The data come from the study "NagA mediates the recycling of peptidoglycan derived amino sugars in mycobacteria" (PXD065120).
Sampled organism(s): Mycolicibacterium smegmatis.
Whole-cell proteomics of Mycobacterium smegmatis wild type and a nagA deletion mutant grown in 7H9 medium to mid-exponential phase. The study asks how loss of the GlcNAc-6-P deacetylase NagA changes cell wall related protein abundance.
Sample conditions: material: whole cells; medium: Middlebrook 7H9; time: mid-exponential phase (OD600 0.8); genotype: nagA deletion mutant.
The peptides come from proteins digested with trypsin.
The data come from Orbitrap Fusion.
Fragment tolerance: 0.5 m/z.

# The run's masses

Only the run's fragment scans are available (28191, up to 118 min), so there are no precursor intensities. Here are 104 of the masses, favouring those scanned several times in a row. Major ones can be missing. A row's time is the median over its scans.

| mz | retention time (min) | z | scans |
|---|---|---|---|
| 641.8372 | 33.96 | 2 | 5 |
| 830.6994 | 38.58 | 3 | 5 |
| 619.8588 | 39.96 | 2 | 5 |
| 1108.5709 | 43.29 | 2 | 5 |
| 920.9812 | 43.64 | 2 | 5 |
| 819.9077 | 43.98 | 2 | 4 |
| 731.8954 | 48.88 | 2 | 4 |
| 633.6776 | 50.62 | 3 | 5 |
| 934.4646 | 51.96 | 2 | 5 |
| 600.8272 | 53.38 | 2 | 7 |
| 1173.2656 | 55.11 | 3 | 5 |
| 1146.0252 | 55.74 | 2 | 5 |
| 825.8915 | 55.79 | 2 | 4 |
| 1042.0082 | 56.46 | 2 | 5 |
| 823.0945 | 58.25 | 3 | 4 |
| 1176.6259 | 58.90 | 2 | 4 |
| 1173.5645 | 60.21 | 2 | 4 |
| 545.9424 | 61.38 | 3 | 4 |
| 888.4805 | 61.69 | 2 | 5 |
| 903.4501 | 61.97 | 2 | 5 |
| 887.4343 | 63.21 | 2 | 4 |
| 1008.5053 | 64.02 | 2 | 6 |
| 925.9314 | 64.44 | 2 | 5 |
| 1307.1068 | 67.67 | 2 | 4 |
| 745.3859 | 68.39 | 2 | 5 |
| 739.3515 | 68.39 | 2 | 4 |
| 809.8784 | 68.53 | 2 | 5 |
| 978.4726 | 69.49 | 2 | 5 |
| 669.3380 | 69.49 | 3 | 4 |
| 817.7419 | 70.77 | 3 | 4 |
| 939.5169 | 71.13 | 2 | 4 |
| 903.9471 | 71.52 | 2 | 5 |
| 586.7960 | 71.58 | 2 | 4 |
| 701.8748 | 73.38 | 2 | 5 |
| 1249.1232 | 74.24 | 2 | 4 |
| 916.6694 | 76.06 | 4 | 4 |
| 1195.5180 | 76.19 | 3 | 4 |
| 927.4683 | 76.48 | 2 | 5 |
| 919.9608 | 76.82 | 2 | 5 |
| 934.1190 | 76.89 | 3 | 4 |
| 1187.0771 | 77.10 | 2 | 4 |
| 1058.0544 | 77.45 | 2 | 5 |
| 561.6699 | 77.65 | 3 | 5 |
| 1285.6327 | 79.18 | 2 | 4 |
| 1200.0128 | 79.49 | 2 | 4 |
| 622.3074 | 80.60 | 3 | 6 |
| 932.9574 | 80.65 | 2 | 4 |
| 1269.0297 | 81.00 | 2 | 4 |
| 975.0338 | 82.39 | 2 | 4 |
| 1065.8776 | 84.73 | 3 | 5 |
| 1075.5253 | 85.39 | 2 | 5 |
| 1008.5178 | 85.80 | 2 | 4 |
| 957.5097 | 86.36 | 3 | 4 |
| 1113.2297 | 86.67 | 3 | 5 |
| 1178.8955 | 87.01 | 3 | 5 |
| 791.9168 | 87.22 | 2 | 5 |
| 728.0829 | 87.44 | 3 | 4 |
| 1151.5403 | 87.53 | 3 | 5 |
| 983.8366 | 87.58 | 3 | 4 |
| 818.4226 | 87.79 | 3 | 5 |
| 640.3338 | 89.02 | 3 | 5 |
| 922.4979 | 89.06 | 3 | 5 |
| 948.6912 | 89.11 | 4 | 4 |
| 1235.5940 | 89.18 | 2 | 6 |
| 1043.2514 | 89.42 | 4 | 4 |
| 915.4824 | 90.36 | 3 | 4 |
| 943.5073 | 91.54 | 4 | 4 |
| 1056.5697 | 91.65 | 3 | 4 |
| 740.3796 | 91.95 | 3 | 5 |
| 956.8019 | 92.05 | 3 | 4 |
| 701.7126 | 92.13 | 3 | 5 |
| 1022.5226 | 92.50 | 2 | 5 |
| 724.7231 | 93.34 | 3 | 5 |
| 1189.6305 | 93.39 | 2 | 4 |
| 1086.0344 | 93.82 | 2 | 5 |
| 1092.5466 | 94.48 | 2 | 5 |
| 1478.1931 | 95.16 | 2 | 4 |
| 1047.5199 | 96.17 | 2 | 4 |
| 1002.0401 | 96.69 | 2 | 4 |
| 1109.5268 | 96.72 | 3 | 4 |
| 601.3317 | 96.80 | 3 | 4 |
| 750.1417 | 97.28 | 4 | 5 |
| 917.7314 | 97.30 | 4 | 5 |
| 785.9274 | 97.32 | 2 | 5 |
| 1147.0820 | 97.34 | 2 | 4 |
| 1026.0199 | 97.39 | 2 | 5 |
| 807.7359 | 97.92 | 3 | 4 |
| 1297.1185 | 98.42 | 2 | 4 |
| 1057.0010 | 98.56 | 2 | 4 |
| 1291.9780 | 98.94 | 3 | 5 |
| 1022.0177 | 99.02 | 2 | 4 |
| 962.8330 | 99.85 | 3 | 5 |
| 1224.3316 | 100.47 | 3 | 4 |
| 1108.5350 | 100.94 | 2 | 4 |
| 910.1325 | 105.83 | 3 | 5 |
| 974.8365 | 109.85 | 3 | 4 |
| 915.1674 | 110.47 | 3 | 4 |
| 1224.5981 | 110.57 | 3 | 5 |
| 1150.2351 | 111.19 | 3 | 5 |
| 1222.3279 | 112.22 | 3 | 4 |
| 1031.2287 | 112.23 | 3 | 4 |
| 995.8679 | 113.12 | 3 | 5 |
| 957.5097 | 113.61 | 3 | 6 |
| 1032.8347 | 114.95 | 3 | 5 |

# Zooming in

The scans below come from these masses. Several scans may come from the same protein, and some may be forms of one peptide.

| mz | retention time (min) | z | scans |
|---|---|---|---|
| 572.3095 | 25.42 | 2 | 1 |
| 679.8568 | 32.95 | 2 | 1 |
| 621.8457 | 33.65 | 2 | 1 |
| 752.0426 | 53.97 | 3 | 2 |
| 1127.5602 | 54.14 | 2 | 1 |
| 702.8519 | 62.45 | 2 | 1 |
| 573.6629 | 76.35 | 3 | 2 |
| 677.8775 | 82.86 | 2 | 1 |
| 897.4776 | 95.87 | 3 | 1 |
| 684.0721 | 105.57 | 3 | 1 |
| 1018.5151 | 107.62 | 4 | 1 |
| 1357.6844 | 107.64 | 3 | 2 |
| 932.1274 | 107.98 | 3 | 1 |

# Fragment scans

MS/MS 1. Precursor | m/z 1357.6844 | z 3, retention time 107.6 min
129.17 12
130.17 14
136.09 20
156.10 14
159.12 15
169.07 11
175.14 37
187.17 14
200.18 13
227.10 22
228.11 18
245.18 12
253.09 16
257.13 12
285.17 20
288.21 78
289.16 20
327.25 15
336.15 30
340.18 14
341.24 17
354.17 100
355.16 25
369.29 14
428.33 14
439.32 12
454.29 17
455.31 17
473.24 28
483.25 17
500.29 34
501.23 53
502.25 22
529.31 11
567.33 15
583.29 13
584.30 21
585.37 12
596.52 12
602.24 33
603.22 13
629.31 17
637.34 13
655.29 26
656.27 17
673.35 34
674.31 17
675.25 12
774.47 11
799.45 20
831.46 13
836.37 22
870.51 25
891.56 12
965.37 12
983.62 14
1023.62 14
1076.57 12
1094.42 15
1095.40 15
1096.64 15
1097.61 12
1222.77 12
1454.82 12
Call: TDHFTAYEEPELNLYALHDTVGTPFLLLAGLEPDLR
Confidence in the match: 0.90
Lower-ranked matches: none
Source protein: Conserved hypothetical alanine and leucine rich protein (MSMEI_2678, I7G7B0)
Fragment annotation: b3 (354.17); y2 (288.21); b4 (501.23); y1 (175.14); b6 (673.35); y4 (500.29); b5 (602.24); b3-H2O (336.15); a4 (473.24); b6-H2O (655.29); b3 iso1 (355.16); y8 (870.51); b7 (836.37); b4 iso1 (502.25); b5-H2O (584.30); imm. Y (136.09); y7 (799.45); b6 iso1 (674.31); y5 (629.31); b9 (1094.42); y10 (1096.64); y9 (983.62); y19-H2O^2 (1023.62); b5 iso1 (603.22); y10 iso1 (1097.61); b8 (965.37); b13^2 (774.47)

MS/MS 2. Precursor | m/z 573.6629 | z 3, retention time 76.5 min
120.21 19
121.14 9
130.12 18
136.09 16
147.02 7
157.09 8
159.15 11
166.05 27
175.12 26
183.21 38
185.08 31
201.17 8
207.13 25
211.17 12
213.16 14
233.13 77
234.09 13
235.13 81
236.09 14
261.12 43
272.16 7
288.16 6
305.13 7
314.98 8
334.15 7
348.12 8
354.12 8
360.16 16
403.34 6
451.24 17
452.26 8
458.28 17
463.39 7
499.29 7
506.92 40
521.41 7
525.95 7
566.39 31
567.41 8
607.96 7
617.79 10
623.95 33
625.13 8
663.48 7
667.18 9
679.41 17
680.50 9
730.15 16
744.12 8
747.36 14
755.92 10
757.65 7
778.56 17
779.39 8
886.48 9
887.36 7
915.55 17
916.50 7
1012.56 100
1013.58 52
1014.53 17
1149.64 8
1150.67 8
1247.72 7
Call: FLVLPHPHVLDLYR
Confidence in the match: 0.99
Lower-ranked matches: none
Source protein: Short-chain dehydrogenase/reductase SDR (MSMEI_1718, I7F9D7)
Fragment annotation: y8 (1012.56); a2 (233.13); y8 iso1 (1013.58); b2 (261.12); y8^2 (506.92); y10^2 (623.95); y4 (566.39); y1 (175.12); y3 (451.24); y6 (778.56); y5 (679.41); y7 (915.55); y7^2 (458.28); imm. Y (136.09); b3 (360.16); y12^2 (730.15); y4 iso1 (567.41); y6 iso1 (779.39); b6^2 (354.12); y1-H2O (157.09); y9 (1149.64); y7 iso1 (916.50)

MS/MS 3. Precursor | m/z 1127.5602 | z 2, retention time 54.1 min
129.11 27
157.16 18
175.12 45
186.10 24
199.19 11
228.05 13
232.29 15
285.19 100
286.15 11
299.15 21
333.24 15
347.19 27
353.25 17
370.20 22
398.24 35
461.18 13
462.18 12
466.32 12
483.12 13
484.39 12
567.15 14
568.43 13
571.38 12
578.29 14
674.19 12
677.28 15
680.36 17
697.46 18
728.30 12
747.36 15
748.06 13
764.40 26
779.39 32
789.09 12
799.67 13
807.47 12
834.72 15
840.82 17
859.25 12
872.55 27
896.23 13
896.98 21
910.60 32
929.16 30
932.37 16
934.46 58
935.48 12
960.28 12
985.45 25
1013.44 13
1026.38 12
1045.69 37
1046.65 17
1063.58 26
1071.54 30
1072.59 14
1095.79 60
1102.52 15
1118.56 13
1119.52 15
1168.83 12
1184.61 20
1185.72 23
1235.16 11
Call: VGQIIGEPM(+15.99)ELHGLSSGAETGR
Confidence in the match: 0.99
Lower-ranked matches: none
Source protein: Oligopeptide transport ATP-binding protein AppF (MSMEG_0639, A0QQ61)
Fragment annotation: b3 (285.19); y10 (934.46); y1 (175.12); b4 (398.24); y15^2 (779.39); y18^2 (929.16); y11 (1071.54); y17^2 (872.55); a2 (129.11); y8 (764.40); a4 (370.20); y12 (1184.61); b2 (157.16); b7 (697.46); b7-NH3 (680.36); y8-NH3 (747.36); y3 (333.24); y7 (677.28); y2 (232.29); y11 iso1 (1072.59); precursor-H2O^2 (1118.56); b6 (568.43); y10 iso1 (935.48)

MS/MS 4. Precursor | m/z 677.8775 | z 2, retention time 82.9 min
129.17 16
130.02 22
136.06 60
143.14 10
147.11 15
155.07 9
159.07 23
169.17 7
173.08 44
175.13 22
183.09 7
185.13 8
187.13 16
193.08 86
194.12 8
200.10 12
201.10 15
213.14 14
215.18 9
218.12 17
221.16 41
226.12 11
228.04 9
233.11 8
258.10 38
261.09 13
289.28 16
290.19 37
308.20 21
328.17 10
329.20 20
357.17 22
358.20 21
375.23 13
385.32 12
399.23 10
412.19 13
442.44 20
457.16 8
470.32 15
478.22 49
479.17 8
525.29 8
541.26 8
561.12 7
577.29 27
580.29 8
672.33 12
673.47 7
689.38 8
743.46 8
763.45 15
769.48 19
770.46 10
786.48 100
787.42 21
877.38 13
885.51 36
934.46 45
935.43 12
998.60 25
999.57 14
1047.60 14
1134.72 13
Call: AADVLVPQWISR
Confidence in the match: 0.99
Lower-ranked matches: none
Source protein: Short-chain dehydrogenase/reductase SDR (MSMEI_1718, I7F9D7)
Fragment annotation: y6 (786.48); b3 (258.10); y7 (885.51); y8 (998.60); imm. W (159.07); b4 (357.17); y1 (175.13); y6 iso1 (787.42); a4 (329.20); b5 (470.32); y8 iso1 (999.57); y3 (375.23); y5-NH3 (672.33); b2 (143.14); y5 (689.38); a6 (541.26); y5-NH3 iso1 (673.47)

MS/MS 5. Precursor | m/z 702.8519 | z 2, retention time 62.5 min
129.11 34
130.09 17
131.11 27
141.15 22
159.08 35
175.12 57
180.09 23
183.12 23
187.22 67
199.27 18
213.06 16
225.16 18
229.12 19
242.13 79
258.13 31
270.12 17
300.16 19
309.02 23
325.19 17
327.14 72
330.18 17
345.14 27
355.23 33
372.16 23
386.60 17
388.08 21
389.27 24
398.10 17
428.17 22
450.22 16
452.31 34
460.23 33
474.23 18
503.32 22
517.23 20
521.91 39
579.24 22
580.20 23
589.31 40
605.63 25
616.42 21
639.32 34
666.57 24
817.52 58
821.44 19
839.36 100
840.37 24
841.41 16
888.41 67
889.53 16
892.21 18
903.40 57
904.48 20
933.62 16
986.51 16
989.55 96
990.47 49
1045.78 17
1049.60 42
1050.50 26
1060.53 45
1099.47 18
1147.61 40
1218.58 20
Call: ADASATADIEALTR
Confidence in the match: 0.99
Lower-ranked matches: none
Source protein: Short-chain dehydrogenase/reductase SDR (MSMEI_1718, I7F9D7)
Fragment annotation: y9 (989.55); b4-H2O (327.14); b2 (187.22); y8 (888.41); y7 (817.52); y1 (175.12); y9 iso1 (990.47); y10 (1060.53); y11 (1147.61); y5 (589.31); a2 (159.08); y4 (460.23); b3 (258.13); b4 (345.14); y3 (389.27); y3-NH3 (372.16); b6 (517.23); y12 (1218.58); b5-H2O (398.10); y8 iso1 (889.53)

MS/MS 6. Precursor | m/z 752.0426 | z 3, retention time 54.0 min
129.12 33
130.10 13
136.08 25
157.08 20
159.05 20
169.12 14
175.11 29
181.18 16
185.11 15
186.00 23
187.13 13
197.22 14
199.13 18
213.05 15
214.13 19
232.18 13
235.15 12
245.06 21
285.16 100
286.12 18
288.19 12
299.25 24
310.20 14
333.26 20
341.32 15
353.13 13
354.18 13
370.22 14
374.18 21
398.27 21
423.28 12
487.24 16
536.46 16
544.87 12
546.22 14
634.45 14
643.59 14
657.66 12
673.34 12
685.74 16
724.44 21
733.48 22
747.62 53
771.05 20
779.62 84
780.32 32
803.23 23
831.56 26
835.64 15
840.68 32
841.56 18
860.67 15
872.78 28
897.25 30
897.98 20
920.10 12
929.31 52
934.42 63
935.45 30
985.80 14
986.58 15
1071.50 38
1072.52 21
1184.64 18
Same neutral mass as scan 3, in a different charge state and at about the same time. Recurring here: that scan's y1, y2, y3, y10, y11, y12, y15^2 and y18^2.
Call: VGQIIGEPM(+15.99)ELHGLSSGAETGR
Confidence in the match: 0.99
Lower-ranked matches: none
Source protein: Oligopeptide transport ATP-binding protein AppF (MSMEG_0639, A0QQ61)
Fragment annotation: b3 (285.16); y15^2 (779.62); y10 (934.42); y18^2 (929.31); y11 (1071.50); a2 (129.12); b15-H2O^2 (780.32); y10 iso1 (935.45); b18^2 (897.25); y1 (175.11); b4 (398.27); y11 iso1 (1072.52); b2 (157.08); y3 (333.26); y2-H2O (214.13); y12 (1184.64); y11^2 (536.46); y19^2 (985.80); a4 (370.22); y2 (232.18); y13^2 or y19^3 (657.66); y18-H2O^2 (920.10)

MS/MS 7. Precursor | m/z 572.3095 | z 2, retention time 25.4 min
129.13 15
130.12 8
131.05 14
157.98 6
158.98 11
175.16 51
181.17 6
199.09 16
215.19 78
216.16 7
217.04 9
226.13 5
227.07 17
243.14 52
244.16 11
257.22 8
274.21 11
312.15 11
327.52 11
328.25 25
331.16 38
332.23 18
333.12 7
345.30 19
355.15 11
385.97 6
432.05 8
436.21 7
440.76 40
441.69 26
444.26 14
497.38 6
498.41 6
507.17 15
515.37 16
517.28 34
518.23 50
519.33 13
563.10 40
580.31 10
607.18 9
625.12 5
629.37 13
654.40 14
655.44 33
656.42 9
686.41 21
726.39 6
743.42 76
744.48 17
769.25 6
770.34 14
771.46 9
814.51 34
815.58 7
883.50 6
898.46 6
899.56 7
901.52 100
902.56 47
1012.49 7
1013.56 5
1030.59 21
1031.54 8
Call: IESAGGNAVAVR
Confidence in the match: 0.99
Lower-ranked matches: none
Source protein: Short-chain dehydrogenase/reductase SDR (MSMEI_1718, I7F9D7)
Fragment annotation: y10 (901.52); a2 (215.19); y8 (743.42); b2 (243.14); y1 (175.16); y10 iso1 (902.56); precursor-H2O^2 (563.10); y9 (814.51); y3-NH3 (328.25); y7 (686.41); y11 (1030.59); y3 (345.30); y8 iso1 (744.48); y5 (515.37); y4 (444.26); y6 or b7 (629.37); y2 (274.21); b3-H2O (312.15); y11 iso1 (1031.54); y2-NH3 (257.22); y9 iso1 (815.58); y11-H2O (1012.49); y5-NH3 (498.41); y8-NH3 (726.39); y10-H2O (883.50); b2-NH3 (226.13)

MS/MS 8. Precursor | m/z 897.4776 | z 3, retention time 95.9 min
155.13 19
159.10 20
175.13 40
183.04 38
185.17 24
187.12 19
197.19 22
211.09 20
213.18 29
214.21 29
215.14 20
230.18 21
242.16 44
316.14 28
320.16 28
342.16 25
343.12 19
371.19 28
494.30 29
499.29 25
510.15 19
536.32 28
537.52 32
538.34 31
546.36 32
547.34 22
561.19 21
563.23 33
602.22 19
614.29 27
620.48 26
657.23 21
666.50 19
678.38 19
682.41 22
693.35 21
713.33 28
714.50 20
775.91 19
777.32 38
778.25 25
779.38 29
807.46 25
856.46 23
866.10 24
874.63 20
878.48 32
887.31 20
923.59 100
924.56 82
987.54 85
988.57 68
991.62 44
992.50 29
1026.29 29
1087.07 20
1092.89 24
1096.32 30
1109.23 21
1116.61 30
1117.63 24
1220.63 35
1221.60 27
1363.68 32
Call: STEPAHALALTQLQLEPIVDLQM(+15.99)R
Confidence in the match: 0.90
Lower-ranked matches: none
Source protein: Nicotinate-nucleotide--dimethylbenzimidazole phosphoribosyltransferase (cobT, A0R064)
Fragment annotation: y8 (987.54); y8 iso1 (988.57); b10 (991.62); y1 (175.13); y6 (777.32); b12 (1220.63); y4 (563.23); b9 (878.48); y9 (1116.61); b10 iso1 (992.50); y8^2 (494.30); b12 iso1 (1221.60); b8 (807.46); y9 iso1 (1117.63); y5 (678.38)

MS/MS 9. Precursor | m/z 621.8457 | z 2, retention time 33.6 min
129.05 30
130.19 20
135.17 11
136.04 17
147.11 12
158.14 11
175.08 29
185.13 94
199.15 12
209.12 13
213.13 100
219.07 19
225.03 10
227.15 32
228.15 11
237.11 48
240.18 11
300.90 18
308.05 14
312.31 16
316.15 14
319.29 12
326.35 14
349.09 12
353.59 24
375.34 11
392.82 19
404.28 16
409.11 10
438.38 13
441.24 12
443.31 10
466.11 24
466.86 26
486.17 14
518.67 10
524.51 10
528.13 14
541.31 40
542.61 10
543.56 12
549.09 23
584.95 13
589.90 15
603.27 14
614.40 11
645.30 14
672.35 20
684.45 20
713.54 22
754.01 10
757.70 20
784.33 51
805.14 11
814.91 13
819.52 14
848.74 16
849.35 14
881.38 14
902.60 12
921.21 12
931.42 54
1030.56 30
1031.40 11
Call: IVVFAGDHGVTK
Confidence in the match: 0.99
Lower-ranked matches: none
Source protein: Nicotinate-nucleotide--dimethylbenzimidazole phosphoribosyltransferase (cobT, A0R064)
Fragment annotation: b2 (213.13); a2 (185.13); y9 (931.42); y8 (784.33); y5 (541.31); y1-H2O (129.05); y10 (1030.56); b7-H2O (684.45); y8^2 (392.82); b3 (312.31); y4 (404.28); y1 (147.11); b4-H2O (441.24); y10 iso1 (1031.40)

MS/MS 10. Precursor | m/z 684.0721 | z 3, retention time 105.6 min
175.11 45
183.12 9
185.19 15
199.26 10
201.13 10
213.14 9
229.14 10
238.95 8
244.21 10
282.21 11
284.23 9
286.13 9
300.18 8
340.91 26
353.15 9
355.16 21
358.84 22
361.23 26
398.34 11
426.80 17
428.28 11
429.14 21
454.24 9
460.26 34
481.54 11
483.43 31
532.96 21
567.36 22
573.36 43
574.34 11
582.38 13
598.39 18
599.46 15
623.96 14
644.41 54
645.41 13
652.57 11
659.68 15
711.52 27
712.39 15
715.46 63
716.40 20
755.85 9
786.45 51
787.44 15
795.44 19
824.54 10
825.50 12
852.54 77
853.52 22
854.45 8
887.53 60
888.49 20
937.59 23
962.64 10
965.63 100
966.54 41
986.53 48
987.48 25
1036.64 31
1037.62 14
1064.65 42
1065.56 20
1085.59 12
Call: RTPVLLDGLVVTAAALVADR
Confidence in the match: 0.99
Lower-ranked matches: none
Source protein: Nicotinate-nucleotide--dimethylbenzimidazole phosphoribosyltransferase (cobT, A0R064)
Fragment annotation: b9 (965.63); b8 (852.54); y7 (715.46); y9 (887.53); y6 (644.41); y8 (786.45); y10 (986.53); y1 (175.11); y5 (573.36); b10 (1064.65); b9 iso1 (966.54); y4 (460.26); b9^2 (483.43); b6^2 (340.91); y3 (361.23); y10 iso1 (987.48); a9 (937.59); b5 (567.36); b8 iso1 (853.52); b10^2 (532.96); b3 (355.16); y9 iso1 (888.49); b10 iso1 (1065.56); y7 iso1 (716.40); b7 (795.44); b8^2 (426.80); y8 iso1 (787.44); b12-H2O^2 (623.96); b11^2 (582.38); y6 iso1 (645.41); y11 (1085.59); b7^2 (398.34); y5 iso1 (574.34); a8 (824.54); b5^2 (284.23); b4 (454.24)

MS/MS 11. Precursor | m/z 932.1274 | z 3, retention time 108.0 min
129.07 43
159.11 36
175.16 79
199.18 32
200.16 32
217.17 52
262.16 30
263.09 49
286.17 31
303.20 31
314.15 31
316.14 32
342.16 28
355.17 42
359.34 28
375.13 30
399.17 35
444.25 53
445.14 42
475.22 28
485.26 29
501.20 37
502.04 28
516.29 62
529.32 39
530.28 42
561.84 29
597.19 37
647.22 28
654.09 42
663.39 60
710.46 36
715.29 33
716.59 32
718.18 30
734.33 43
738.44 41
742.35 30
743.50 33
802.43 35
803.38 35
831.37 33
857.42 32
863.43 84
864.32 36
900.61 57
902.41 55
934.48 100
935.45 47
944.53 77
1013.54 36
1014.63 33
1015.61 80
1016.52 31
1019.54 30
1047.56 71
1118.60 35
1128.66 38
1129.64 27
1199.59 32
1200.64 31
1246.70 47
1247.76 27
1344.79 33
Call: M(+15.99)DIDGTTAVVTGGGSGIGAALAEAFAAAGAR
Confidence in the match: 0.90
Lower-ranked matches: none
Source protein: Short-chain dehydrogenase/reductase SDR (MSMEI_1718, I7F9D7)
Fragment annotation: y10 (934.48); y9 (863.43); y1 (175.16); y11 (1047.56); y6 (516.29); y7 (663.39); b9-H2O (902.41); b2 (263.09); y14 (1246.70); y10 iso1 (935.45); y8 (734.33); y9 iso1 (864.32); y12 (1118.60); y3 (303.20); b16^2 (718.18); b10 (1019.54); y14 iso1 (1247.76)

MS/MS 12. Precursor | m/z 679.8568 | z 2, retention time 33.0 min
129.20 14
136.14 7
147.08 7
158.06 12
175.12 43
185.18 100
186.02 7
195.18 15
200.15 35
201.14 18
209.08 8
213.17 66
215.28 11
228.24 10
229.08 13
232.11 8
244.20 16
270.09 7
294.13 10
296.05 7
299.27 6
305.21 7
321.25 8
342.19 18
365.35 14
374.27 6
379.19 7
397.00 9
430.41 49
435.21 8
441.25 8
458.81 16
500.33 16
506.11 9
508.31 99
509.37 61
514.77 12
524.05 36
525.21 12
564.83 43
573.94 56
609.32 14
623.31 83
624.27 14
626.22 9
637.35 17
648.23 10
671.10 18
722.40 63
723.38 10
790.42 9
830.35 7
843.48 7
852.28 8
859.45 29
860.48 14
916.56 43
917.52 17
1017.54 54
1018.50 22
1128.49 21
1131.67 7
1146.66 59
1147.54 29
Call: IVETGHVDGLYR
Confidence in the match: 0.99
Lower-ranked matches: none
Source protein: Oligopeptide transport ATP-binding protein AppF (MSMEG_0639, A0QQ61)
Fragment annotation: a2 (185.18); y4 (508.31); y5 (623.31); b2 (213.17); y6 (722.40); y10 (1146.66); y10^2 (573.94); y9 (1017.54); y7^2 (430.41); y8 (916.56); y1 (175.12); y10 iso1 (1147.54); y7 (859.45); y9 iso1 (1018.50); y10-H2O (1128.49); b3 (342.19); precursor-H2O^2 (671.10); y8 iso1 (917.52); b6 (637.35); y8^2 (458.81); b5 (500.33); b2-H2O (195.18); a6 (609.32); y5 iso1 (624.27); y7 iso1 (860.48); y1-NH3 (158.06); y6 iso1 (723.38); y2-NH3 (321.25); imm. Y (136.14)

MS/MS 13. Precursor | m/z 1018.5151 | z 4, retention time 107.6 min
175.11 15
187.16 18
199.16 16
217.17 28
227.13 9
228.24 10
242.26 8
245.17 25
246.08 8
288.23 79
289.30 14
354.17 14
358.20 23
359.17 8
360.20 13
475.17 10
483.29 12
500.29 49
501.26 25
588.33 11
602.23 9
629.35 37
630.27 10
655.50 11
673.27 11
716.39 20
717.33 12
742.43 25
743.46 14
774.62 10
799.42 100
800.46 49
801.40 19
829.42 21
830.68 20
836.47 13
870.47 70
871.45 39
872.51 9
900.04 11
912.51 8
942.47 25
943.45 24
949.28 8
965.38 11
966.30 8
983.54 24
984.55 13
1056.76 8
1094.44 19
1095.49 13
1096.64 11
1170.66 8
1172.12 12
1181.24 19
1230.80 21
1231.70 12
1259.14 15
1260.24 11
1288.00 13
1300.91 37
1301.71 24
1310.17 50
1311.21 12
Same neutral mass as scan 1, at another charge and at about the same time. The peaks in common include scan 1's y1, y2, y4, y5, y7, y8, y9 and y10.
Call: TDHFTAYEEPELNLYALHDTVGTPFLLLAGLEPDLR
Confidence in the match: 0.99
Lower-ranked matches: none
Source protein: Conserved hypothetical alanine and leucine rich protein (MSMEI_2678, I7G7B0)
Fragment annotation: y7 (799.42); y2 (288.23); y8 (870.47); y7 iso1 (800.46); y4 (500.29); y8 iso1 (871.45); y5 (629.35); b23-H2O^2 (1300.91); b2 (217.17); y6 (742.43); y9 (983.54); b21^2 (1230.80); b20^2 (1181.24); b9 (1094.44); b2-H2O (199.16); b22^2 (1259.14); y1 (175.11); y6 iso1 (743.46); b3 (354.17); y9 iso1 (984.55); b9 iso1 (1095.49); b7 (836.47); b20-H2O^2 (1172.12); y10 (1096.64); b8 (965.38); b6 (673.27); y5 iso1 (630.27); b13^2 (774.62); b5 (602.23); b8 iso1 (966.30)

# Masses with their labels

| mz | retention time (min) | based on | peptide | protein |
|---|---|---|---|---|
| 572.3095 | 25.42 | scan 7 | IESAGGNAVAVR | Short-chain dehydrogenase/reductase SDR (I7F9D7) |
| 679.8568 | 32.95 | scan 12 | IVETGHVDGLYR | Oligopeptide transport ATP-binding protein AppF (A0QQ61) |
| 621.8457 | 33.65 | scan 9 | IVVFAGDHGVTK | cobT |
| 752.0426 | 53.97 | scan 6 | VGQIIGEPM(+15.99)ELHGLSSGAETGR | Oligopeptide transport ATP-binding protein AppF (A0QQ61) |
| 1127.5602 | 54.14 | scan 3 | VGQIIGEPM(+15.99)ELHGLSSGAETGR | Oligopeptide transport ATP-binding protein AppF (A0QQ61) |
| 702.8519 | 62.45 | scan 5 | ADASATADIEALTR | Short-chain dehydrogenase/reductase SDR (I7F9D7) |
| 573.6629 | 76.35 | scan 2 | FLVLPHPHVLDLYR | Short-chain dehydrogenase/reductase SDR (I7F9D7) |
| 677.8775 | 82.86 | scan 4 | AADVLVPQWISR | Short-chain dehydrogenase/reductase SDR (I7F9D7) |
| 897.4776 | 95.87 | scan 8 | STEPAHALALTQLQLEPIVDLQM(+15.99)R | cobT |
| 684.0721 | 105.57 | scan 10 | RTPVLLDGLVVTAAALVADR | cobT |
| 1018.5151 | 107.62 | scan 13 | TDHFTAYEEPELNLYALHDTVGTPFLLLAGLEPDLR | Conserved hypothetical alanine and leucine rich protein (I7G7B0) |
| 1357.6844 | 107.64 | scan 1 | TDHFTAYEEPELNLYALHDTVGTPFLLLAGLEPDLR | Conserved hypothetical alanine and leucine rich protein (I7G7B0) |
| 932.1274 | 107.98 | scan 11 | M(+15.99)DIDGTTAVVTGGGSGIGAALAEAFAAAGAR | Short-chain dehydrogenase/reductase SDR (I7F9D7) |

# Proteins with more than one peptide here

- Scans 2, 4, 5, 7 and 11: 5 peptides of Short-chain dehydrogenase/reductase SDR (MSMEI_1718, I7F9D7). These scans cover residues 1-31, 49-74, 115-126 and 230-243 of its 271 residues.
- Scans 3, 6 and 12: 2 peptides of Oligopeptide transport ATP-binding protein AppF (MSMEG_0639, A0QQ61). These scans cover residues 112-133 and 234-245 of its 336 residues.
- Scans 8, 9 and 10: 3 peptides of Nicotinate-nucleotide--dimethylbenzimidazole phosphoribosyltransferase (cobT, A0R064). These scans cover residues 63-74, 259-278 and 293-316 of its 351 residues.